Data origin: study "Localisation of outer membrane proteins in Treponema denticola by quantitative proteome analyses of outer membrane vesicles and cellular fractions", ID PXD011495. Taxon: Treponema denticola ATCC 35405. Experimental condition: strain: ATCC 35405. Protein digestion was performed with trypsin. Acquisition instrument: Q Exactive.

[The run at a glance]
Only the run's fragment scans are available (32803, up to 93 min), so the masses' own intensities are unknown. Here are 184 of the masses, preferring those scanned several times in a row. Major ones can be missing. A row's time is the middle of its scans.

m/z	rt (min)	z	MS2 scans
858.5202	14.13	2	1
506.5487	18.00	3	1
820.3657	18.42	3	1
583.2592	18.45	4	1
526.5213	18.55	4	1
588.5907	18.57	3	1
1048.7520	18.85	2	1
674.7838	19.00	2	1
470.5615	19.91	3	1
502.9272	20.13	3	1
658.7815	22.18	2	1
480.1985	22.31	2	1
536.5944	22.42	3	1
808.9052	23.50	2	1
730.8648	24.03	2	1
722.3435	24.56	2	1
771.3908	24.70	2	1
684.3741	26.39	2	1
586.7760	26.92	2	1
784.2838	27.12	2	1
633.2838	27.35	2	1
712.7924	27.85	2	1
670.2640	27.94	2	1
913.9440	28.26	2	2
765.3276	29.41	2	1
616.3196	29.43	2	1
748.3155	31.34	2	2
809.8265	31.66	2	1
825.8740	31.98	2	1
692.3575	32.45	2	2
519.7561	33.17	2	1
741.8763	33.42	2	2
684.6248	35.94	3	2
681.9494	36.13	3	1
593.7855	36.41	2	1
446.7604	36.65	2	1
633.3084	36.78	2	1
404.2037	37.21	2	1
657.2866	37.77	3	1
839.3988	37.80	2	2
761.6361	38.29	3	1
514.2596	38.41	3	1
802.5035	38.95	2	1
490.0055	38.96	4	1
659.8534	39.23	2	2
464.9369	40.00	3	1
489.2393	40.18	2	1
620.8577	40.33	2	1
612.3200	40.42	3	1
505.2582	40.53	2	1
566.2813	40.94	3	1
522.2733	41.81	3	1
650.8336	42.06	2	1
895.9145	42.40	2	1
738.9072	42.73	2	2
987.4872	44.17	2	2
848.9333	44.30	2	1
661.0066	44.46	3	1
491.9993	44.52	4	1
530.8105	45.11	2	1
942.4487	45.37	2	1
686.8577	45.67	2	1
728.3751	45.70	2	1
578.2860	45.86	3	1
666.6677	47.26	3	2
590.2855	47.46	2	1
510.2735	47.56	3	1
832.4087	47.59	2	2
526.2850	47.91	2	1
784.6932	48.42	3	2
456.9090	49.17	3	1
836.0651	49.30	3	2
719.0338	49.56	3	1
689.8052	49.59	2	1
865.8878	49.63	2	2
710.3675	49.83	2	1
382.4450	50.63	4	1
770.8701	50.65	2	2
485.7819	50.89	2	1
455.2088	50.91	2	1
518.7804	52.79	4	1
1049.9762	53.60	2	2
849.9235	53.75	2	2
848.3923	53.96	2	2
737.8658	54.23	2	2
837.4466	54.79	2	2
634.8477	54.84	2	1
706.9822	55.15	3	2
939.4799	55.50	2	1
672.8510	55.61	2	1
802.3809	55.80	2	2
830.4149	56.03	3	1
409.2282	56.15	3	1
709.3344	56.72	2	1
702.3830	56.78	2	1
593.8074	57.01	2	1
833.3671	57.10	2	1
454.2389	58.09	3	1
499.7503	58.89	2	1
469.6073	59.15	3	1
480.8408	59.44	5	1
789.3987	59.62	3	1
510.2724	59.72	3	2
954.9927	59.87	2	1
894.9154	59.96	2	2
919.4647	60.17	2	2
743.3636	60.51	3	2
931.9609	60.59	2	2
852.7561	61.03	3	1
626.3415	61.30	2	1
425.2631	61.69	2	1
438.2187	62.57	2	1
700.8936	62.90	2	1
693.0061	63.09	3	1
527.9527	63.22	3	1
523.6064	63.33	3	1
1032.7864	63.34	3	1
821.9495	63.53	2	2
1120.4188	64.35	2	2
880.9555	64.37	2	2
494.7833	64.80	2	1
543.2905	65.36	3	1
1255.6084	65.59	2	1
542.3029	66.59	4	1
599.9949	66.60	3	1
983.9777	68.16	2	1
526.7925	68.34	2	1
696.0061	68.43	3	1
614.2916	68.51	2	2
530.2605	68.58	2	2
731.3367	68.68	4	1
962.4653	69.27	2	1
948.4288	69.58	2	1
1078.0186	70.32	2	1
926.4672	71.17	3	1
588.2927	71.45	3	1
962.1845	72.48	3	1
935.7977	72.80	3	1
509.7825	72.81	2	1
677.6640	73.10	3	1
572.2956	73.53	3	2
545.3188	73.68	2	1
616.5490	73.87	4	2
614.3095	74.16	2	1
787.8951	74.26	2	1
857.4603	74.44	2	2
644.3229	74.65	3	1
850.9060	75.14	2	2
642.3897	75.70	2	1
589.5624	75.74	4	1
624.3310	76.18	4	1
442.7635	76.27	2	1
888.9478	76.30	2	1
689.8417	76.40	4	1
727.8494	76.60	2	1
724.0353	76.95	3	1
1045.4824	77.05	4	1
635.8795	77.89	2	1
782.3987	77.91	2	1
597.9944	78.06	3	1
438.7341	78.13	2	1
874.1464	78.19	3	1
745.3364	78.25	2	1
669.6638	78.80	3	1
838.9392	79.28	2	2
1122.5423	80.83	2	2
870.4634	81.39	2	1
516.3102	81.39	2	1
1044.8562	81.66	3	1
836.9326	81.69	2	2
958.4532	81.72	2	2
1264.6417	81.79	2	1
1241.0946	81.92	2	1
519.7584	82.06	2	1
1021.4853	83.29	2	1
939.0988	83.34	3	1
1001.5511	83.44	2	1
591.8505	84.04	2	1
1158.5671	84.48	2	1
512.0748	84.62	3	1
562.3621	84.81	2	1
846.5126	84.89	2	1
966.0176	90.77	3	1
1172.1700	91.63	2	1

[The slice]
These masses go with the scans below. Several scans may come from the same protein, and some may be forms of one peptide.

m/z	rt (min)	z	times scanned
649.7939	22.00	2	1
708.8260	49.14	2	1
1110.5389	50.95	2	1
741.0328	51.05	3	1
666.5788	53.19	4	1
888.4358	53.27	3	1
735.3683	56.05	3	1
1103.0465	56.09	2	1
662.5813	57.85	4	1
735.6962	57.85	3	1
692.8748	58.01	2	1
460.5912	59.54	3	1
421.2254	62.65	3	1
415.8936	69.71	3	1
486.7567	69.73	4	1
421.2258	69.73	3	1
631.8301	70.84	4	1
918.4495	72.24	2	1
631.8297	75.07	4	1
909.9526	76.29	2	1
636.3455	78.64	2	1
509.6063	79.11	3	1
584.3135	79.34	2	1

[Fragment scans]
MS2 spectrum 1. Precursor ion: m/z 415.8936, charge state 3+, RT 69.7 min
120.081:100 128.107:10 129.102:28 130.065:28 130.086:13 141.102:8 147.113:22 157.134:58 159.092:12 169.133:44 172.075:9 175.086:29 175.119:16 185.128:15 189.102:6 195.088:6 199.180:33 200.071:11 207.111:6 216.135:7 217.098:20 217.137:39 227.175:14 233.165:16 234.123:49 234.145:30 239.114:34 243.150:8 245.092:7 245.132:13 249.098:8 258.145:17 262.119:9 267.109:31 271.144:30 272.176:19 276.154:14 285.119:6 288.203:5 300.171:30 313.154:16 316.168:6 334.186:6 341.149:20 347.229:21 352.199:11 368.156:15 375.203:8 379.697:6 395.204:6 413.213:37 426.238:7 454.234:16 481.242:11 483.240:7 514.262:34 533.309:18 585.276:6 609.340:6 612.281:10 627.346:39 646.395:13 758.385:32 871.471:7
Match: NFLLMLTHEK [high, 99%]
Annotation: 120.081 (immonium F) | 129.102 (y1-H2O) | 130.086 (y1-NH3) | 147.113 (y1) | 207.111 (y3++) | 234.123 (a2) | 245.092 (b2-NH3) | 258.145 (y2-H2O) | 262.119 (b2) | 276.154 (y2) | 334.186 (int LTH-H2O) | 352.199 (int LTH) | 368.156 (int THE) | 375.203 (b3) | 379.697 (y6++) | 395.204 (y3-H2O) | 413.213 (y3) | 481.242 (int LTHE) | 483.240 (int MLTH) | 514.262 (y4) | 609.340 (y5-H2O) | 627.346 (y5) | 758.385 (y6) | 871.471 (y7)

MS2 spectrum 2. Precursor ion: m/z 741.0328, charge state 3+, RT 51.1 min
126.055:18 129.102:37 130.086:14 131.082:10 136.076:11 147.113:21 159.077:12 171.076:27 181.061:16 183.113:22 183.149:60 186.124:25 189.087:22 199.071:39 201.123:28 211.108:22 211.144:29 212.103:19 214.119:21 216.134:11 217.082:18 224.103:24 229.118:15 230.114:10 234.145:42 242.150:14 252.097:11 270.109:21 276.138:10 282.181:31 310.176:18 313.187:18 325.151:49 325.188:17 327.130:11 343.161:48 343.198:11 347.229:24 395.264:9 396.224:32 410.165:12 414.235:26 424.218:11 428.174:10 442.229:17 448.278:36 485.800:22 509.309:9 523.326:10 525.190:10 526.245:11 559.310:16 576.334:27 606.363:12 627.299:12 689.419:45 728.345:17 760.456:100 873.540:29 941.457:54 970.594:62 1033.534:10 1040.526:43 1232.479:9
Match: ESAGTDM[+15.9949]KENGNPLALQTLSK isolated at M+1 [high, 98%]
Annotation: 129.102 (y1-H2O) | 130.086 (y1-NH3) | 147.113 (y1) | 189.087 (a2) | 199.071 (b2-H2O) | 212.103 (int AGT-H2O) | 216.134 (y2-H2O) | 217.082 (b2) | 230.114 (int AGT) | 234.145 (y2) | 270.109 (b3-H2O) | 282.181 (int PLA) | 313.187 (int ALQ) | 325.188 (int NPL) | 327.130 (b4-H2O) | 343.198 (int LQT) | 347.229 (y3) | 395.264 (int PLAL) | 396.224 (int NPLA) | 410.165 (b8-NH3++) | 414.235 (int ALQT) | 428.174 (b5-H2O) | 448.278 (y4) | 485.800 (y9++) | 523.326 (int PLALQ) | 559.310 (y5-NH3) | 576.334 (y5) | 689.419 (y6) | 760.456 (y7) | 873.540 (y8) | 970.594 (y9) | 1232.479 (b12-H2O)

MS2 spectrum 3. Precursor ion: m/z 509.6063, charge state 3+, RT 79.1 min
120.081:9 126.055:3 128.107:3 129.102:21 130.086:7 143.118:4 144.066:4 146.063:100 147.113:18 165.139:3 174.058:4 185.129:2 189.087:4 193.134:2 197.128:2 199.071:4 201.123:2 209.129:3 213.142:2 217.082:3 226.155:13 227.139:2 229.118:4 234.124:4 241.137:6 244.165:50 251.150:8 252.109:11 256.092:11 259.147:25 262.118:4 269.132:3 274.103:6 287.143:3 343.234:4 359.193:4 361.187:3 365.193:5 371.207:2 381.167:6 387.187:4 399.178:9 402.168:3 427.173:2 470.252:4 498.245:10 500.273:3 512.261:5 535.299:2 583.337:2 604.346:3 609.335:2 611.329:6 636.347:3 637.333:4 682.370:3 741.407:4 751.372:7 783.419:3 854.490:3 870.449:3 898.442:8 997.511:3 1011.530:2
Match: [+26.0157]-M[+15.9949]IDTGILHNFVPK [fairly high, 90%]
Annotation: 120.081 (immonium F) | 129.102 (y1-H2O) | 130.086 (y1-NH3) | 146.063 (a1) | 147.113 (y1) | 174.058 (b1) | 189.087 (int DT-CO) | 197.128 (int VP) | 199.071 (int DT-H2O) | 201.123 (int ID-CO) | 217.082 (int DT) | 226.155 (y2-H2O) | 227.139 (y2-NH3) | 229.118 (int ID) | 234.124 (int NF-CO) | 244.165 (y2) | 251.150 (int LH) | 252.109 (int HN) | 256.092 (int DTG-H2O) | 259.147 (a2) | 262.118 (int NF) | 269.132 (b2-H2O) | 274.103 (int DTG) | 287.143 (b2) | 343.234 (y3) | 361.187 (int NFV) | 365.193 (int LHN) | 371.207 (y6++) | 387.187 (int IDTG) | 399.178 (int HNF) | 402.168 (b3) | 498.245 (int HNFV) | 512.261 (int LHNF) | 604.346 (y5) | 741.407 (y6) | 854.490 (y7)

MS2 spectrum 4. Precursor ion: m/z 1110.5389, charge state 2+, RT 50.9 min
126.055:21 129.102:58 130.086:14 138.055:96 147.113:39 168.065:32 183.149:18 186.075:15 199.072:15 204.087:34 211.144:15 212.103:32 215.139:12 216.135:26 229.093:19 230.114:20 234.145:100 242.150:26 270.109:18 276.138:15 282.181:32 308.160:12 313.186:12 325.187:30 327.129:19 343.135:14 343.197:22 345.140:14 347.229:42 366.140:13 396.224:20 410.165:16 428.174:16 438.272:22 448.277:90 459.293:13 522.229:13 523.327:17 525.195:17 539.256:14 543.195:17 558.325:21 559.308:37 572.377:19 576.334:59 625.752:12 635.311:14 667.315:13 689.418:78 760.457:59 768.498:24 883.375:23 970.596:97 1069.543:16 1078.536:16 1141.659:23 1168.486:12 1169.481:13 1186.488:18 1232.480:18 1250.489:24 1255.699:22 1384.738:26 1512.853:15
Match: ESAGTDM[+15.9949]KENGNPLALQTLSK [fairly high, 90%]
Annotation: 129.102 (y1-H2O) | 130.086 (y1-NH3) | 147.113 (y1) | 183.149 (int PL-CO) | 199.072 (b2-H2O) | 211.144 (int PL) | 212.103 (int NP) | 215.139 (int TL) | 216.135 (y2-H2O) | 230.114 (int QT) | 234.145 (y2) | 242.150 (int LQ) | 270.109 (b3-H2O) | 276.138 (int M[+15.9949]K) | 282.181 (int PLA) | 313.186 (int ALQ) | 325.187 (int NPL) | 327.129 (b4-H2O) | 343.197 (int LQT) | 345.140 (b4) | 347.229 (y3) | 396.224 (int NPLA) | 428.174 (b5-H2O) | 448.277 (y4) | 523.327 (int PLALQ) | 558.325 (y5-H2O) | 559.308 (y5-NH3) | 576.334 (y5) | 625.752 (b12++) | 689.418 (y6) | 760.457 (y7) | 970.596 (y9) | 1141.659 (y11) | 1232.480 (b12-H2O) | 1250.489 (b12) | 1255.699 (y12) | 1384.738 (y13) | 1512.853 (y14)

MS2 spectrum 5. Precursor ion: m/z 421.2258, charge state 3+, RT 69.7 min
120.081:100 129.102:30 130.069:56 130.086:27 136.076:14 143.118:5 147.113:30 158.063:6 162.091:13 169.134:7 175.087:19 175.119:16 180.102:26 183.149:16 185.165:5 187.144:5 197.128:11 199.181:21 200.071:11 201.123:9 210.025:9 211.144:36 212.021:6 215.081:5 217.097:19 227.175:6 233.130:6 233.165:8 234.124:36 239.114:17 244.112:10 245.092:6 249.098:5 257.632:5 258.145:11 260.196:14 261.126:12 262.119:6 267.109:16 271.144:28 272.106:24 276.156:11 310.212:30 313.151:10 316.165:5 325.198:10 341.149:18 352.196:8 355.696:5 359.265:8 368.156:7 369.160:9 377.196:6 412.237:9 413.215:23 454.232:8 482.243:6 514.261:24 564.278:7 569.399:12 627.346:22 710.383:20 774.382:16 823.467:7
Compared with scan 1, the neutral mass is about 16.00 Da heavier. Recurring here: scan 1's b2, y1, y2, y3, y4 and y5. Shifted by that mass: that scan's y6 to 774.382.
Match: NFLLM[+15.9949]LTHEK [high, 99%]
Annotation: 120.081 (immonium F) | 129.102 (y1-H2O) | 130.069 (y2-NH3++) | 130.086 (y1-NH3) | 147.113 (y1) | 234.124 (a2) | 245.092 (b2-NH3) | 257.632 (y4++) | 258.145 (y2-H2O) | 262.119 (b2) | 276.156 (y2) | 352.196 (int LTH) | 368.156 (int THE) | 413.215 (y3) | 514.261 (y4) | 627.346 (y5) | 710.383 (y6-CH4SO) | 774.382 (y6) | 823.467 (y7-CH4SO)

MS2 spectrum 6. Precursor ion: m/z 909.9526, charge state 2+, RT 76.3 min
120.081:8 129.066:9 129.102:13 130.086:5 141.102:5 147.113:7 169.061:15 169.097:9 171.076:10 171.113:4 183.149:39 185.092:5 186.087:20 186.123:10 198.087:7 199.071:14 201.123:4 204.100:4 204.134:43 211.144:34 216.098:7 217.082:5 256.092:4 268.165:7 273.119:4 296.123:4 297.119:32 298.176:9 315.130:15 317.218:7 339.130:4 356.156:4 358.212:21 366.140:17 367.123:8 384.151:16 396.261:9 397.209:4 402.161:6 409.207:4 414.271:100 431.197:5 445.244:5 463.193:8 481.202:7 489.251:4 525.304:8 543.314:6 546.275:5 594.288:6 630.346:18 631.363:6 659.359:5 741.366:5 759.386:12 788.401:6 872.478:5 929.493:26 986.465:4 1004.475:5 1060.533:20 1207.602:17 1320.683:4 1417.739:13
Match: EGQSPLFMGLESEPIGK [high, 99%]
Annotation: 120.081 (immonium F) | 129.102 (y1-H2O) | 130.086 (y1-NH3) | 147.113 (y1) | 169.061 (b2-H2O) | 171.113 (int GL) | 183.149 (int PL-CO) | 185.092 (int SP) | 186.087 (int GQ) | 186.123 (y2-H2O) | 198.087 (int QS-H2O) | 199.071 (int ES-H2O) | 204.134 (y2) | 211.144 (int PL) | 216.098 (int QS) | 217.082 (int ES) | 268.165 (int PIG) | 273.119 (int GQS) | 297.119 (b3-H2O) | 298.176 (int SPL) | 315.130 (b3) | 317.218 (y3) | 358.212 (int PLF) | 384.151 (b4-H2O) | 396.261 (y4-H2O) | 397.209 (int EPIG) | 402.161 (b4) | 414.271 (y4) | 431.197 (int MGLE) | 445.244 (int SPLF) | 481.202 (b5-H2O) | 489.251 (int PLFM) | 525.304 (y5-H2O) | 543.314 (y5) | 546.275 (int PLFMG) | 594.288 (b6-H2O) | 630.346 (y6) | 659.359 (int PLFMGL) | 759.386 (y7) | 872.478 (y8) | 929.493 (y9) | 1207.602 (y11) | 1320.683 (y12) | 1417.739 (y13)

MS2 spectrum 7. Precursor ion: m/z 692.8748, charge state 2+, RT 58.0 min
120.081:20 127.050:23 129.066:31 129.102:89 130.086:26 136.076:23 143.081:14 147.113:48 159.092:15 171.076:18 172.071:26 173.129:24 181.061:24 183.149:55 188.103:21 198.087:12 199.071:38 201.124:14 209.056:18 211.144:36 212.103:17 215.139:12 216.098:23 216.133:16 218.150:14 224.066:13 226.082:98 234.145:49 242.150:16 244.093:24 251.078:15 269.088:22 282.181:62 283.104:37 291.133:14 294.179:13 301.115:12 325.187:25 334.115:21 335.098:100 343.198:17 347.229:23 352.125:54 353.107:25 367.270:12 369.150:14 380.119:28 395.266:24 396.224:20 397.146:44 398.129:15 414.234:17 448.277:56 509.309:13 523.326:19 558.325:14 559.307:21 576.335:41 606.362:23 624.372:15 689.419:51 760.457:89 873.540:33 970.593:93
Against scan 4, the neutral mass is about 835.33 Da lighter. Recurring here: that scan's y1, y2, y3, y4, y5, y6, y7 and y9.
Match: ENGNPLALQTLSK [high, 99%]
Annotation: 129.102 (y1-H2O) | 130.086 (y1-NH3) | 147.113 (y1) | 172.071 (int NG) | 173.129 (int LS-CO) | 183.149 (int PL-CO) | 201.124 (int LS) | 211.144 (int PL) | 212.103 (int NP) | 215.139 (int TL) | 216.098 (a2) | 216.133 (y2-H2O) | 226.082 (b2-H2O) | 234.145 (y2) | 242.150 (int LQ) | 244.093 (b2) | 282.181 (int PLA) | 283.104 (b3-H2O) | 301.115 (b3) | 325.187 (int NPL) | 343.198 (int LQT) | 347.229 (y3) | 395.266 (int PLAL) | 396.224 (int NPLA) | 397.146 (b4-H2O) | 398.129 (b4-NH3) | 414.234 (int ALQT) | 448.277 (y4) | 523.326 (int PLALQ) | 558.325 (y5-H2O) | 559.307 (y5-NH3) | 576.335 (y5) | 624.372 (int PLALQT) | 689.419 (y6) | 760.457 (y7) | 873.540 (y8) | 970.593 (y9)

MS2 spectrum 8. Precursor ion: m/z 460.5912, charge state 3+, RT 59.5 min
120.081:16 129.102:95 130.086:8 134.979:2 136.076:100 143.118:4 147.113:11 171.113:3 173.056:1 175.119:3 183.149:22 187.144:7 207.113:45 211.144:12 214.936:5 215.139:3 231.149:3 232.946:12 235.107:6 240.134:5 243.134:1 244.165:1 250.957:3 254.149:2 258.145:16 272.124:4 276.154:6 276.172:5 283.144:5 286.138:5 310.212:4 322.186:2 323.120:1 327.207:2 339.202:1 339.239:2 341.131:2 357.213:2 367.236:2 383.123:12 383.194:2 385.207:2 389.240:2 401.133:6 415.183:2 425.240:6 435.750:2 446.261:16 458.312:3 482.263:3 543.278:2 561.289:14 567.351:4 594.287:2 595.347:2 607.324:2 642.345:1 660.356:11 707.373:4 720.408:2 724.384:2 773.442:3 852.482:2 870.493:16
Match: AYFKPIVDGLEK [high, 99%]
Annotation: 120.081 (immonium F) | 129.102 (y1-H2O) | 130.086 (y1-NH3) | 136.076 (immonium Y) | 143.118 (int GL-CO) | 147.113 (y1) | 171.113 (int GL) | 173.056 (int DG) | 183.149 (int PI-CO) | 207.113 (a2) | 211.144 (int PI) | 215.139 (int LE-CO) | 235.107 (b2) | 243.134 (int LE) | 258.145 (y2-H2O) | 272.124 (int VDG) | 276.154 (y2) | 276.172 (int FK) | 286.138 (int DGL) | 310.212 (int PIV) | 339.239 (int KPI) | 385.207 (int IVDG) | 389.240 (y3) | 415.183 (int DGLE) | 425.240 (int PIVD) | 435.750 (y8++) | 446.261 (y4) | 482.263 (int PIVDG) | 543.278 (y5-H2O) | 561.289 (y5) | 595.347 (int PIVDGL) | 607.324 (b5) | 642.345 (y6-H2O) | 660.356 (y6) | 720.408 (b6) | 773.442 (y7) | 852.482 (y8-H2O) | 870.493 (y8)

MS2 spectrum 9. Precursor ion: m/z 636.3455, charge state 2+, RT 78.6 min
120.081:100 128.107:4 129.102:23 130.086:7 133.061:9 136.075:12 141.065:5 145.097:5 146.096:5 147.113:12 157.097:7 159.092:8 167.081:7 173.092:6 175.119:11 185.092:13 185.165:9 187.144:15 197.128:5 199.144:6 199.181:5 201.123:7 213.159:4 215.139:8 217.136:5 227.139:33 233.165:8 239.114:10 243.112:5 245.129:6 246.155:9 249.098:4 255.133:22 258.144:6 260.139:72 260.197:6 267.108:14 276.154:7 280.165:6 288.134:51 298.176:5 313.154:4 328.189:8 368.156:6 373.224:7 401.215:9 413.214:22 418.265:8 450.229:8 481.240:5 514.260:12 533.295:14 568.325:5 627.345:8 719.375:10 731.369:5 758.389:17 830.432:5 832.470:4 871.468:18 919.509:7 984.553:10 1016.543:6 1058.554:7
Compared with scan 1, this peptide measures about 26.02 Da heavier. The peaks in common include scan 1's y1, y2, y3, y4, y5, y6 and y7. Shifted by that mass: scan 1's b2 to 288.134, b3 to 401.215.
Match: [+26.0157]-NFLLMLTHEK [fairly high, 85%]; alternatively other [very low, 15%]
Annotation: 120.081 (immonium F) | 129.102 (y1-H2O) | 130.086 (y1-NH3) | 141.065 (b1) | 147.113 (y1) | 187.144 (int LT-CO) | 197.128 (int LT-H2O) | 215.139 (int LT) | 217.136 (int LM-CO) | 239.114 (int TH) | 245.129 (int LM) | 249.098 (int HE-H2O) | 258.144 (y2-H2O) | 260.139 (a2) | 267.108 (int HE) | 276.154 (y2) | 288.134 (b2) | 368.156 (int THE) | 373.224 (a3) | 401.215 (b3) | 413.214 (y3) | 481.240 (int LTHE) | 514.260 (y4) | 627.345 (y5) | 758.389 (y6) | 871.468 (y7) | 984.553 (y8)

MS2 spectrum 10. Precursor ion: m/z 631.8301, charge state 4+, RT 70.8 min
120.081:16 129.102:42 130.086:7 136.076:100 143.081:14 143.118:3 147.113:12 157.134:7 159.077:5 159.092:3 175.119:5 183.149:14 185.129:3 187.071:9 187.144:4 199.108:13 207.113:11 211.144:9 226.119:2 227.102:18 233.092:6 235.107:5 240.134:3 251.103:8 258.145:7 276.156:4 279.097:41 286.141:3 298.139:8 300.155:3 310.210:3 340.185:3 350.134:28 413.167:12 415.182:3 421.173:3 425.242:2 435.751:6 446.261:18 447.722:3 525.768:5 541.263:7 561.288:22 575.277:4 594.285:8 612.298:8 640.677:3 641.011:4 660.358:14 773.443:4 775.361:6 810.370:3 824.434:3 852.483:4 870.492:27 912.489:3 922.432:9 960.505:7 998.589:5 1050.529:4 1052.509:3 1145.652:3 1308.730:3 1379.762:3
Against scan 8, the neutral mass is about 1144.54 Da heavier. Recurring here: scan 8's y1, y2, y4, y5, y6, y7, y8 and y8++.
Match: AAYDALPEADKAYFKPIVDGLEK [high, 99%]
Annotation: 120.081 (immonium F) | 129.102 (y1-H2O) | 130.086 (y1-NH3) | 136.076 (immonium Y) | 143.081 (b2) | 147.113 (y1) | 157.134 (int AL-CO) | 159.077 (int DA-CO) | 183.149 (int LP-CO) | 185.129 (int AL) | 187.071 (int DA) | 199.108 (int PE-CO) | 207.113 (int AY-CO) | 211.144 (int LP) | 227.102 (int PE) | 235.107 (int AY) | 251.103 (int YD-CO) | 258.145 (y2-H2O) | 276.156 (y2) | 279.097 (int YD) | 286.141 (int DGL) | 298.139 (int PEA) | 300.155 (int DAL) | 310.210 (int PIV) | 340.185 (int LPE) | 350.134 (int AYD) | 413.167 (int PEAD) | 415.182 (int DGLE) | 421.173 (b4) | 425.242 (int PIVD) | 435.751 (y8++) | 446.261 (y4) | 541.263 (int PEADK) | 561.288 (y5) | 612.298 (int PEADKA) | 640.677 (y17+++) | 641.011 (y17+++ isotope) | 660.358 (y6) | 773.443 (y7) | 852.483 (y8-H2O) | 870.492 (y8) | 960.505 (y17++) | 998.589 (y9) | 1145.652 (y10) | 1308.730 (y11) | 1379.762 (y12)

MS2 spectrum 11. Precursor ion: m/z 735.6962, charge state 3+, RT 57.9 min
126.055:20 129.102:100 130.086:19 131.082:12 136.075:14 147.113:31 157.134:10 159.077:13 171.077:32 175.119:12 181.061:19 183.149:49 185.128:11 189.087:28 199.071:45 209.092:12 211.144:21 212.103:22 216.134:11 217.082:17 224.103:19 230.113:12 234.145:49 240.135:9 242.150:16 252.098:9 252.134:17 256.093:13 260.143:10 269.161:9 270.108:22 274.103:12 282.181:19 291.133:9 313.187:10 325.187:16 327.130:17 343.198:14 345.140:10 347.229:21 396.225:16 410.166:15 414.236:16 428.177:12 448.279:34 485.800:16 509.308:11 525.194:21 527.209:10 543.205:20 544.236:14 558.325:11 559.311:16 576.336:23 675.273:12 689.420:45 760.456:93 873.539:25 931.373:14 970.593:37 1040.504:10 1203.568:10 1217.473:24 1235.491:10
Against scan 4, the neutral mass is about 15.00 Da lighter. Shared peaks include that scan's y1, y2, y3, y4, y5, y6, y7 and y9. Shifted by that mass: scan 4's b12 to 1235.491.
Match: ESAGTDMKEN[+0.9840]GNPLALQTLSK [medium, 75%]; alternatively ESAGTDMKENGN[+0.9840]PLALQTLSK [very low, 15%]
The peaks do not settle the modification site.
Annotation, taking the likeliest candidate: 129.102 (y1-H2O) | 130.086 (y1-NH3) | 131.082 (int SA-CO) | 147.113 (y1) | 157.134 (int LA-CO) | 159.077 (int SA) | 183.149 (int PL-CO) | 185.128 (int LA) | 189.087 (a2) | 199.071 (b2-H2O) | 211.144 (int PL) | 212.103 (int NP) | 216.134 (y2-H2O) | 217.082 (b2) | 230.113 (int QT) | 234.145 (y2) | 242.150 (int LQ) | 256.093 (int GTD-H2O) | 260.143 (int MK) | 270.108 (b3-H2O) | 274.103 (int GTD) | 282.181 (int PLA) | 313.187 (int ALQ) | 325.187 (int NPL) | 327.130 (b4-H2O) | 343.198 (int LQT) | 345.140 (b4) | 347.229 (y3) | 396.225 (int NPLA) | 414.236 (int ALQT) | 428.177 (b5-H2O) | 448.279 (y4) | 485.800 (y9++) | 543.205 (b6-H2O) | 558.325 (y5-H2O) | 559.311 (y5-NH3) | 576.336 (y5) | 689.420 (y6) | 760.456 (y7) | 873.539 (y8) | 970.593 (y9) | 1217.473 (b12-H2O) | 1235.491 (b12)

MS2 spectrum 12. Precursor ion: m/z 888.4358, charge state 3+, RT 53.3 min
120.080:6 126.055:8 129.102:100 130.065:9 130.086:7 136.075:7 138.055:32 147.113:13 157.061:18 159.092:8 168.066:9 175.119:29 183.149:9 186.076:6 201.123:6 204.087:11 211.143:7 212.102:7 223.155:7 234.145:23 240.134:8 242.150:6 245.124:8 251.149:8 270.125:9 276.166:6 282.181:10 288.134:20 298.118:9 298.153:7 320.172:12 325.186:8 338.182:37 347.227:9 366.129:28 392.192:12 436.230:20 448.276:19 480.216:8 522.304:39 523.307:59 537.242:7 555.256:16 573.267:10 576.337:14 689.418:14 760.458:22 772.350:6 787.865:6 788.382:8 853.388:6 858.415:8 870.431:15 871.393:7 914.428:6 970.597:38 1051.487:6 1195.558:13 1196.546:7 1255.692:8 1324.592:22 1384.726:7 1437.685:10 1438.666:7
Against scan 4, this peptide measures about 443.22 Da heavier. Shared peaks include that scan's y3, y4, y5, y6, y7, y9, y12 and y13.
Match: EWKESAGTDM[+15.9949]KENGNPLALQTLSK [fairly high, 90%]
Annotation: 129.102 (y1-H2O) | 130.086 (y1-NH3) | 147.113 (y1) | 159.092 (immonium W) | 234.145 (y2) | 282.181 (int PLA) | 288.134 (a2) | 298.118 (b2-H2O) | 325.186 (int NPL) | 347.227 (y3) | 448.276 (y4) | 555.256 (b4-H2O) | 573.267 (b4) | 576.337 (y5) | 689.418 (y6) | 760.458 (y7) | 871.393 (b8-H2O) | 970.597 (y9) | 1255.692 (y12) | 1384.726 (y13)

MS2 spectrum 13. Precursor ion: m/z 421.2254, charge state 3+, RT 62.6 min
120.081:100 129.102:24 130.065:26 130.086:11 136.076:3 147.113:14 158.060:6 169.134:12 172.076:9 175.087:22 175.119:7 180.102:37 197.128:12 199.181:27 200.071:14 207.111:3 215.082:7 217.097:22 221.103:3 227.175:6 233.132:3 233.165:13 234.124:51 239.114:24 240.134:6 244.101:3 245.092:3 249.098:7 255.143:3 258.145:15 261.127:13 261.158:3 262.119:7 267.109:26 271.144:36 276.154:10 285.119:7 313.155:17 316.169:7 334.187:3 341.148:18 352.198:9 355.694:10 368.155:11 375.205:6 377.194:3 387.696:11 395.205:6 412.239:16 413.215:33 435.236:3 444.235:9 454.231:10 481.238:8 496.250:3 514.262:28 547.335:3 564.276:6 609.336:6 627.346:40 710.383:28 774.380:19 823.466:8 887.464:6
The same precursor as scan 5, but 7 min earlier. Recurring here: scan 5's b2, y1, y2, y3, y4, y5 and y6.
Match: NFLLM[+15.9949]LTHEK [high, 99%]
Annotation: 120.081 (immonium F) | 129.102 (y1-H2O) | 130.086 (y1-NH3) | 147.113 (y1) | 199.181 (int LL-CO) | 207.111 (y3++) | 221.103 (int TH-H2O) | 227.175 (int LL) | 233.132 (int LM[+15.9949]-CO) | 233.165 (int FL-CO) | 234.124 (a2) | 239.114 (int TH) | 245.092 (b2-NH3) | 249.098 (int HE-H2O) | 258.145 (y2-H2O) | 261.127 (int LM[+15.9949]) | 261.158 (int FL) | 262.119 (b2) | 267.109 (int HE) | 276.154 (y2) | 334.187 (y8+++) | 352.198 (int LTH) | 355.694 (y6-CH4SO++) | 368.155 (int THE) | 375.205 (b3) | 387.696 (y6++) | 395.205 (y3-H2O) | 412.239 (y7-CH4SO++) | 413.215 (y3) | 435.236 (y7-H2O++) | 444.235 (y7++) | 481.238 (int LTHE) | 496.250 (y4-H2O) | 514.262 (y4) | 609.336 (y5-H2O) | 627.346 (y5) | 710.383 (y6-CH4SO) | 774.380 (y6) | 823.466 (y7-CH4SO) | 887.464 (y7)

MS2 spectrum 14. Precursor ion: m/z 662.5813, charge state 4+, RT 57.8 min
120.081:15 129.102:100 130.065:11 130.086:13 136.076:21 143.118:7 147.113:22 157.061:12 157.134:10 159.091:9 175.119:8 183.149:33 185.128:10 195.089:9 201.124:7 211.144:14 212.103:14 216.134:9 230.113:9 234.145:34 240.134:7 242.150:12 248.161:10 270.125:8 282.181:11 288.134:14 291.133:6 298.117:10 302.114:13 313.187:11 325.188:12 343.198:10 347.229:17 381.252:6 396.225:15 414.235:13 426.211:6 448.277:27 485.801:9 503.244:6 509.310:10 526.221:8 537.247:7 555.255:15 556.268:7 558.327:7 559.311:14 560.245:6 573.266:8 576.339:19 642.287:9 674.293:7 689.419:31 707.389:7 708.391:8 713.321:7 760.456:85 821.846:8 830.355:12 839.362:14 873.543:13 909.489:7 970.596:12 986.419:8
Relative to scan 12, this peptide measures about 15.99 Da lighter. Recurring here: that scan's y1, y2, y3, y4, y5, y6, y7 and y9.
Match: EWKESAGTDMKENGNPLALQTLSK [fairly high, 90%]
Annotation: 129.102 (y1-H2O) | 130.086 (y1-NH3) | 147.113 (y1) | 157.134 (int LA-CO) | 159.091 (immonium W) | 183.149 (int PL-CO) | 185.128 (int LA) | 201.124 (int LS) | 211.144 (int PL) | 212.103 (int NP) | 216.134 (y2-H2O) | 230.113 (int QT) | 234.145 (y2) | 242.150 (int LQ) | 282.181 (int PLA) | 288.134 (a2) | 298.117 (b2-H2O) | 313.187 (int ALQ) | 325.188 (int NPL) | 343.198 (int LQT) | 347.229 (y3) | 396.225 (int NPLA) | 414.235 (int ALQT) | 426.211 (b3-H2O) | 448.277 (y4) | 485.801 (y9++) | 555.255 (b4-H2O) | 558.327 (y5-H2O) | 559.311 (y5-NH3) | 573.266 (b4) | 576.339 (y5) | 642.287 (b5-H2O) | 689.419 (y6) | 713.321 (b6-H2O) | 760.456 (y7) | 830.355 (b15-H2O++) | 839.362 (b15++) | 873.543 (y8) | 970.596 (y9) | 986.419 (b9-H2O)

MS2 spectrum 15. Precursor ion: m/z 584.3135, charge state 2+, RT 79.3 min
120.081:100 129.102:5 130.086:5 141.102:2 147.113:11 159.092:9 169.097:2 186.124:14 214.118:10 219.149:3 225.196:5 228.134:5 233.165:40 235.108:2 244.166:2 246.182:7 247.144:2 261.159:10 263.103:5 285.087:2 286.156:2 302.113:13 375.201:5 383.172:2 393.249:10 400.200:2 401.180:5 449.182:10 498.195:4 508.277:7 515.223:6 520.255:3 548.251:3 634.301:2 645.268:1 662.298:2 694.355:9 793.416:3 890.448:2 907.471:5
Match: FLNVWDFVK [high, 99%]
Annotation: 120.081 (immonium F) | 129.102 (y1-H2O) | 130.086 (y1-NH3) | 147.113 (y1) | 159.092 (immonium W) | 186.124 (int NV-CO) | 214.118 (int NV) | 219.149 (int FV-CO) | 228.134 (int LN) | 233.165 (a2) | 235.108 (int DF-CO) | 246.182 (y2) | 247.144 (int FV) | 261.159 (b2) | 263.103 (int DF) | 286.156 (int VW) | 302.113 (int WD) | 375.201 (b3) | 393.249 (y3) | 400.200 (int NVW) | 401.180 (int VWD) | 449.182 (int WDF) | 508.277 (y4) | 515.223 (int NVWD) | 548.251 (int VWDF) | 694.355 (y5) | 793.416 (y6) | 890.448 (y7-NH3) | 907.471 (y7)

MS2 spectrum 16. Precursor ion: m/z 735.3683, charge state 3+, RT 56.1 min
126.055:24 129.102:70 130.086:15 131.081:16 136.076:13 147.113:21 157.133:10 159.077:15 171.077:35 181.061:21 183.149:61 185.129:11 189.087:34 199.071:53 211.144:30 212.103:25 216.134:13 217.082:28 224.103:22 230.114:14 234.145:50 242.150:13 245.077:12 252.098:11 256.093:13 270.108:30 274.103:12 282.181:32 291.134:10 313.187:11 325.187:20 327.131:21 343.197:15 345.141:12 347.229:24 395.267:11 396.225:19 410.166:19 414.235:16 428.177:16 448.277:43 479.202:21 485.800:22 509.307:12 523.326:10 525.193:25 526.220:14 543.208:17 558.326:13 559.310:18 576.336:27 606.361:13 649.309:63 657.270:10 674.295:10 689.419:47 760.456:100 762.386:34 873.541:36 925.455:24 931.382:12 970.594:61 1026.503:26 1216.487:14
Compared with scan 4, this peptide measures about 15.98 Da lighter. Recurring here: that scan's y1, y2, y3, y4, y5, y6, y7 and y9.
Match: ESAGTDMKENGNPLALQTLSK [high, 99%]
Annotation: 129.102 (y1-H2O) | 130.086 (y1-NH3) | 131.081 (int SA-CO) | 147.113 (y1) | 157.133 (int LA-CO) | 159.077 (int SA) | 183.149 (int PL-CO) | 185.129 (int LA) | 189.087 (a2) | 199.071 (b2-H2O) | 211.144 (int PL) | 212.103 (int NP) | 216.134 (y2-H2O) | 217.082 (b2) | 230.114 (int QT) | 234.145 (y2) | 242.150 (int LQ) | 256.093 (int GTD-H2O) | 270.108 (b3-H2O) | 274.103 (int GTD) | 282.181 (int PLA) | 313.187 (int ALQ) | 325.187 (int NPL) | 327.131 (b4-H2O) | 343.197 (int LQT) | 345.141 (b4) | 347.229 (y3) | 395.267 (int PLAL) | 396.225 (int NPLA) | 414.235 (int ALQT) | 428.177 (b5-H2O) | 448.277 (y4) | 485.800 (y9++) | 523.326 (int PLALQ) | 543.208 (b6-H2O) | 558.326 (y5-H2O) | 559.310 (y5-NH3) | 576.336 (y5) | 657.270 (b13-H2O++) | 689.419 (y6) | 760.456 (y7) | 873.541 (y8) | 931.382 (b9-H2O) | 970.594 (y9) | 1216.487 (b12-H2O)
Another precursor seems to contribute: EDAETYIGLGC[+57.0215]SR, 2+, precursor 735.83. Ions: 245.077 (b2) | 479.202 (y4) | 649.309 (y6) | 925.455 (y8) | 1026.503 (y9)

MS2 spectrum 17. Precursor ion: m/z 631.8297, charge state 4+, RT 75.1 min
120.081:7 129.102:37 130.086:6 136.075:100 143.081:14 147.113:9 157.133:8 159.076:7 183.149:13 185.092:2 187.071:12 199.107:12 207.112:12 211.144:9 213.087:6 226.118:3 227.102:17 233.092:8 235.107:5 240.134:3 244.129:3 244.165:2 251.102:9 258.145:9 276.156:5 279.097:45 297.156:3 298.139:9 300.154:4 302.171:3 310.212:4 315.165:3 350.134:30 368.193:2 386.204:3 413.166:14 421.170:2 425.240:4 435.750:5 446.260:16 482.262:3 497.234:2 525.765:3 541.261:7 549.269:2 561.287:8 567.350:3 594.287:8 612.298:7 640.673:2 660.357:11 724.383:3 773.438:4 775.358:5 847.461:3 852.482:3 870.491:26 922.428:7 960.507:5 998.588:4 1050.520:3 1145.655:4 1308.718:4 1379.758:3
Same precursor as scan 10, but 4 min later. Recurring here: scan 10's y8, y8++, y9, y10, y11, y12, y17++ and y17+++.
Match: AAYDALPEADKAYFKPIVDGLEK [high, 99%]
Annotation: 120.081 (immonium F) | 129.102 (y1-H2O) | 130.086 (y1-NH3) | 136.075 (immonium Y) | 143.081 (b2) | 147.113 (y1) | 159.076 (int DA-CO) | 183.149 (int LP-CO) | 187.071 (int DA) | 199.107 (int PE-CO) | 207.112 (int AY-CO) | 211.144 (int LP) | 227.102 (int PE) | 235.107 (int AY) | 244.129 (int DK) | 251.102 (int YD-CO) | 258.145 (y2-H2O) | 276.156 (y2) | 279.097 (int YD) | 298.139 (int PEA) | 300.154 (int DAL) | 310.212 (int PIV) | 315.165 (int ADK) | 350.134 (int AYD) | 386.204 (int ADKA) | 413.166 (int PEAD) | 421.170 (b4) | 425.240 (int PIVD) | 435.750 (y8++) | 446.260 (y4) | 482.262 (int PIVDG) | 541.261 (int PEADK) | 561.287 (y5) | 612.298 (int PEADKA) | 640.673 (y17+++) | 660.357 (y6) | 773.438 (y7) | 847.461 (y15++) | 852.482 (y8-H2O) | 870.491 (y8) | 960.507 (y17++) | 998.588 (y9) | 1145.655 (y10) | 1308.718 (y11) | 1379.758 (y12)

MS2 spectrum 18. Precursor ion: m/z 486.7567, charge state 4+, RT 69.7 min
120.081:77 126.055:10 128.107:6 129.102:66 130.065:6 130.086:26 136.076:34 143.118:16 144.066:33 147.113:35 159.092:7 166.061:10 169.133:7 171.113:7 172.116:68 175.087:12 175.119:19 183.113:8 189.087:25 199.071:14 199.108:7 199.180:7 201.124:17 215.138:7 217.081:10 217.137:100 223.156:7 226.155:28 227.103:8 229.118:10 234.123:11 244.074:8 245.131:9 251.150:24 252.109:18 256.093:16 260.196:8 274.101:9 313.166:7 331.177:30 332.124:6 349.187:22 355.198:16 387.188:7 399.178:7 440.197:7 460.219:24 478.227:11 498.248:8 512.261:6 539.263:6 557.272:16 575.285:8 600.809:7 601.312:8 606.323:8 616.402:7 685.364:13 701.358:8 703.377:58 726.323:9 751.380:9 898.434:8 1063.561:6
Match: MIDTGILHNFVPKEW[+15.9949]K [fairly high, 90%]
Annotation: 120.081 (immonium F) | 129.102 (y1-H2O) | 130.086 (y1-NH3) | 147.113 (y1) | 159.092 (immonium W) | 217.137 (a2) | 245.131 (b2) | 256.093 (int DTG-H2O) | 274.101 (int DTG) | 331.177 (y2-H2O) | 349.187 (y2) | 355.198 (int PKE) | 387.188 (int IDTG) | 399.178 (int HNF) | 460.219 (y3-H2O) | 478.227 (y3) | 498.248 (b9++) | 512.261 (int LHNF) | 557.272 (int PKEW[+15.9949]) | 600.809 (y9++) | 601.312 (y9++ isotope) | 606.323 (y4) | 685.364 (y5-H2O) | 703.377 (y5) | 1063.561 (y8)

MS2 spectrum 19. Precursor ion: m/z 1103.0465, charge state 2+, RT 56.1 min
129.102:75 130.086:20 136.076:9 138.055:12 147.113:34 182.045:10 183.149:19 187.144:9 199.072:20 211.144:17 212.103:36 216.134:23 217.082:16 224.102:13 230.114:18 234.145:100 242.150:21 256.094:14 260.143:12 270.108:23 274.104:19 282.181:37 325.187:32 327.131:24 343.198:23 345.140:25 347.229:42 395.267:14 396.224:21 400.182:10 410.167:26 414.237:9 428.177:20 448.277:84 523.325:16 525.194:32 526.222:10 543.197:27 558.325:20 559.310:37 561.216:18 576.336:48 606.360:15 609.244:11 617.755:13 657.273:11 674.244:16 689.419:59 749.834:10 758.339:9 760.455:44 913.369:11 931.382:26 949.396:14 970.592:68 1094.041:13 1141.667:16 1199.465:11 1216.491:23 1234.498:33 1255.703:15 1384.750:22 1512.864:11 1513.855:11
Match: ESAGTDMKENGNPLALQTLSK isolated at M+1 [high, 99%]
Annotation: 129.102 (y1-H2O) | 130.086 (y1-NH3) | 147.113 (y1) | 183.149 (int PL-CO) | 199.072 (b2-H2O) | 211.144 (int PL) | 212.103 (int NP) | 216.134 (y2-H2O) | 217.082 (b2) | 230.114 (int QT) | 234.145 (y2) | 242.150 (int LQ) | 256.094 (int GTD-H2O) | 260.143 (int MK) | 270.108 (b3-H2O) | 274.104 (int GTD) | 282.181 (int PLA) | 325.187 (int NPL) | 327.131 (b4-H2O) | 343.198 (int LQT) | 345.140 (b4) | 347.229 (y3) | 395.267 (int PLAL) | 396.224 (int NPLA) | 414.237 (int ALQT) | 428.177 (b5-H2O) | 448.277 (y4) | 523.325 (int PLALQ) | 558.325 (y5-H2O) | 559.310 (y5-NH3) | 561.216 (b6) | 576.336 (y5) | 609.244 (b12-NH3++) | 617.755 (b12++) | 657.273 (b13-H2O++) | 674.244 (b7-H2O) | 689.419 (y6) | 749.834 (b15-NH3++) | 758.339 (b15++) | 760.455 (y7) | 931.382 (b9-H2O) | 949.396 (b9) | 970.592 (y9) | 1094.041 (precursor-NH3++) | 1141.667 (y11) | 1216.491 (b12-H2O) | 1234.498 (b12) | 1255.703 (y12) | 1384.750 (y13)

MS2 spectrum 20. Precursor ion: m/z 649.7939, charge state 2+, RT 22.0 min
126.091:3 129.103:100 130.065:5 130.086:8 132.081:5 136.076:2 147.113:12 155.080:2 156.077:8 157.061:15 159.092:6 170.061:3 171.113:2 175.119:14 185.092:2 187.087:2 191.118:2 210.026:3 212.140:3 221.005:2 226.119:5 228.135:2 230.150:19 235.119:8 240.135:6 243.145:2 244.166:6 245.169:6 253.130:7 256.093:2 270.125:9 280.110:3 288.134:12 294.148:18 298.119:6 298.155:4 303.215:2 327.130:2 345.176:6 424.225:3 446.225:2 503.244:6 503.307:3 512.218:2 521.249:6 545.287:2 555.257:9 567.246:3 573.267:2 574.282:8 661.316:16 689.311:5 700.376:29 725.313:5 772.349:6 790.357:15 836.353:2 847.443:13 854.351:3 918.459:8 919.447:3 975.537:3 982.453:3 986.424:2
Match: EWKESAGTDM[+15.9949]K isolated at M+1 [high, 99%]
Annotation: 129.103 (y1-H2O) | 130.086 (y1-NH3) | 147.113 (y1) | 159.092 (immonium W) | 230.150 (y2-CH4SO) | 288.134 (a2) | 294.148 (y2) | 298.119 (b2-H2O) | 345.176 (y3-CH4SO) | 446.225 (y4-CH4SO) | 503.244 (y5-CH4SO) | 555.257 (b4-H2O) | 567.246 (y5) | 573.267 (b4) | 574.282 (y6-CH4SO) | 661.316 (y7-CH4SO) | 725.313 (y7) | 790.357 (y8-CH4SO) | 836.353 (y8-H2O) | 854.351 (y8) | 918.459 (y9-CH4SO) | 982.453 (y9) | 986.424 (b9-H2O)

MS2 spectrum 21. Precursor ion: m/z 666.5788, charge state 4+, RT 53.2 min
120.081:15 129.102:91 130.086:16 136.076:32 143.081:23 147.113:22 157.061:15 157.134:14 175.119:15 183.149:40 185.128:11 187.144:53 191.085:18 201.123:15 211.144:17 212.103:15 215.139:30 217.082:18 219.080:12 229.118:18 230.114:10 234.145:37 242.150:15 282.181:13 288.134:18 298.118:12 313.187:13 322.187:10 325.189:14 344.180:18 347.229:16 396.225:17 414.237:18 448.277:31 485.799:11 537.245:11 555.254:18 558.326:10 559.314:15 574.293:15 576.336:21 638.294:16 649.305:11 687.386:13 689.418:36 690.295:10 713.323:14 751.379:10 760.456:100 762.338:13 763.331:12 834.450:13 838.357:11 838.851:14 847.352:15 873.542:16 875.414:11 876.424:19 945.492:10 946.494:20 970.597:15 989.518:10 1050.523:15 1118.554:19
Same neutral mass as scan 12, in a different charge state and at about the same time. Recurring here: that scan's y1, y2, y3, y4, y5, y6, y7 and y9.
Match: EWKESAGTDM[+15.9949]KENGNPLALQTLSK [fairly high, 90%]
Annotation: 129.102 (y1-H2O) | 130.086 (y1-NH3) | 147.113 (y1) | 212.103 (int AGT-H2O) | 230.114 (int AGT) | 234.145 (y2) | 282.181 (int PLA) | 288.134 (a2) | 298.118 (b2-H2O) | 313.187 (int ALQ) | 325.189 (int NPL) | 347.229 (y3) | 396.225 (int NPLA) | 414.237 (int ALQT) | 448.277 (y4) | 485.799 (y9++) | 555.254 (b4-H2O) | 558.326 (y5-H2O) | 559.314 (y5-NH3) | 576.336 (y5) | 689.418 (y6) | 713.323 (b6-H2O) | 760.456 (y7) | 838.357 (b15-H2O++) | 838.851 (b15-NH3++) | 847.352 (b15++) | 873.542 (y8) | 970.597 (y9)

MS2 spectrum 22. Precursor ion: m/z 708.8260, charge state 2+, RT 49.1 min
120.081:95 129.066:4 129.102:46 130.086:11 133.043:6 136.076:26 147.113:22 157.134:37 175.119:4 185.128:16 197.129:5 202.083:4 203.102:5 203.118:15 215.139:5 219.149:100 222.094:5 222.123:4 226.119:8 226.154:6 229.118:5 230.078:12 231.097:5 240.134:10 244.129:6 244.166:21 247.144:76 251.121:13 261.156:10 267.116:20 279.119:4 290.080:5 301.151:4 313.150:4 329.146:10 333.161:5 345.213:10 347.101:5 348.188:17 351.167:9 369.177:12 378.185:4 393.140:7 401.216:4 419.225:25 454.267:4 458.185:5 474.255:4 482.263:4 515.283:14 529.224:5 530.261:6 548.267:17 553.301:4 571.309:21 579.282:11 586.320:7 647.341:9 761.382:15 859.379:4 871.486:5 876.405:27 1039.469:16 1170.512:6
Match: VFMYN[+0.9840]NVEASNK [fairly high, 95%]
Annotation: 120.081 (immonium F) | 129.102 (y1-H2O) | 130.086 (y1-NH3) | 136.076 (immonium Y) | 147.113 (y1) | 202.083 (int SN) | 219.149 (a2) | 229.118 (int VE) | 230.078 (int N[+0.9840]N) | 244.129 (y2-NH3) | 247.144 (b2) | 261.156 (y2) | 329.146 (int N[+0.9840]NV) | 348.188 (y3) | 378.185 (b3) | 393.140 (int YN[+0.9840]N) | 401.216 (y4-H2O) | 419.225 (y4) | 458.185 (int N[+0.9840]NVE) | 530.261 (y5-H2O) | 548.267 (y5) | 647.341 (y6) | 761.382 (y7) | 859.379 (y8-NH3) | 876.405 (y8) | 1039.469 (y9) | 1170.512 (y10)

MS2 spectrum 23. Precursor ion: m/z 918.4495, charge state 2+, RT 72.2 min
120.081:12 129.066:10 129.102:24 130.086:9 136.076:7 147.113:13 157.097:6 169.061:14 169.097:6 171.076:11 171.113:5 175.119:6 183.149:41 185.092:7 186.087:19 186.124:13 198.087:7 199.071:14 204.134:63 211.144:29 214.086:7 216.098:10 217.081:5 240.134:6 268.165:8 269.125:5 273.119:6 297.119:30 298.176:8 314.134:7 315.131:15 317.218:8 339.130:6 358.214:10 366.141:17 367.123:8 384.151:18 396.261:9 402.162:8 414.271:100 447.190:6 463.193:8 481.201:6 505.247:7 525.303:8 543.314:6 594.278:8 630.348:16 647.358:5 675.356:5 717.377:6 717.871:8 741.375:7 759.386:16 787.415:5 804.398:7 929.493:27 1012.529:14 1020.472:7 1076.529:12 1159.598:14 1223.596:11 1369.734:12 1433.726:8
Match: EGQSPLFM[+15.9949]GLESEPIGK isolated at M+1 [high, 99%]
Annotation: 120.081 (immonium F) | 129.102 (y1-H2O) | 130.086 (y1-NH3) | 147.113 (y1) | 157.097 (int SP-CO) | 169.061 (b2-H2O) | 171.113 (int GL) | 183.149 (int PL-CO) | 185.092 (int SP) | 186.087 (int GQ) | 186.124 (y2-H2O) | 198.087 (int QS-H2O) | 199.071 (int ES-H2O) | 204.134 (y2) | 211.144 (int PL) | 216.098 (int QS) | 217.081 (int ES) | 268.165 (int PIG) | 273.119 (int GQS) | 297.119 (b3-H2O) | 298.176 (int SPL) | 314.134 (int SEP) | 315.131 (b3) | 317.218 (y3) | 358.214 (int PLF) | 384.151 (b4-H2O) | 396.261 (y4-H2O) | 402.162 (b4) | 414.271 (y4) | 447.190 (int M[+15.9949]GLE) | 481.201 (b5-H2O) | 505.247 (int PLFM[+15.9949]) | 525.303 (y5-H2O) | 543.314 (y5) | 630.348 (y6) | 675.356 (int PLFM[+15.9949]GL) | 717.377 (y13++) | 741.375 (y7-H2O) | 759.386 (y7) | 929.493 (y9) | 1012.529 (y10-CH4SO) | 1159.598 (y11-CH4SO) | 1223.596 (y11) | 1369.734 (y13-CH4SO) | 1433.726 (y13)

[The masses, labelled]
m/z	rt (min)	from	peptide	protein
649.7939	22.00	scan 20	EWKESAGTDM[+15.9949]K isolated at M+1	Lipoprotein (Q73RA5)
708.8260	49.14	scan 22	VFMYN[+0.9840]NVEASNK	Lipoprotein (Q73RA5)
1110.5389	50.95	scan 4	ESAGTDM[+15.9949]KENGNPLALQTLSK	Lipoprotein (Q73RA5)
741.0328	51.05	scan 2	ESAGTDM[+15.9949]KENGNPLALQTLSK isolated at M+1	Lipoprotein (Q73RA5)
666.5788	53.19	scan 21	EWKESAGTDM[+15.9949]KENGNPLALQTLSK	Lipoprotein (Q73RA5)
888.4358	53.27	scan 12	EWKESAGTDM[+15.9949]KENGNPLALQTLSK	Lipoprotein (Q73RA5)
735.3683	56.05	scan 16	ESAGTDMKENGNPLALQTLSK	Lipoprotein (Q73RA5)
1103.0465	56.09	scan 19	ESAGTDMKENGNPLALQTLSK isolated at M+1	Lipoprotein (Q73RA5)
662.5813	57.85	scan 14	EWKESAGTDMKENGNPLALQTLSK	Lipoprotein (Q73RA5)
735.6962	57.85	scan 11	ESAGTDMKEN[+0.9840]GNPLALQTLSK (site uncertain)	Lipoprotein (Q73RA5)
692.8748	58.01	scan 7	ENGNPLALQTLSK	Lipoprotein (Q73RA5)
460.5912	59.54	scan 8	AYFKPIVDGLEK	Lipoprotein (Q73RA5)
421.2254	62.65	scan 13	NFLLM[+15.9949]LTHEK	Lipoprotein (Q73RA5)
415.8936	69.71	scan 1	NFLLMLTHEK	Lipoprotein (Q73RA5)
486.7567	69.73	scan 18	MIDTGILHNFVPKEW[+15.9949]K	Lipoprotein (Q73RA5)
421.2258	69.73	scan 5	NFLLM[+15.9949]LTHEK	Lipoprotein (Q73RA5)
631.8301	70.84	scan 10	AAYDALPEADKAYFKPIVDGLEK	Lipoprotein (Q73RA5)
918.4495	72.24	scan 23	EGQSPLFM[+15.9949]GLESEPIGK isolated at M+1	Lipoprotein (Q73RA5)
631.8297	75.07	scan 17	AAYDALPEADKAYFKPIVDGLEK	Lipoprotein (Q73RA5)
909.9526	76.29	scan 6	EGQSPLFMGLESEPIGK	Lipoprotein (Q73RA5)
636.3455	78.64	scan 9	[+26.0157]-NFLLMLTHEK	Lipoprotein (Q73RA5)
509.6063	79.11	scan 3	[+26.0157]-M[+15.9949]IDTGILHNFVPK	Lipoprotein (Q73RA5)
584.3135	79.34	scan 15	FLNVWDFVK	Lipoprotein (Q73RA5)

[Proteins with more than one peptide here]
- Scans 1, 2, 3, 4, 5, 6, 7, 8, 9, 10, 11, 12, 13, 14, 15, 16, 17, 18, 19, 20, 21, 22 and 23: 12 peptides of Lipoprotein (TDE_0186, Q73RA5). These scans cover residues 129-213 and 220-242 of its 441 residues.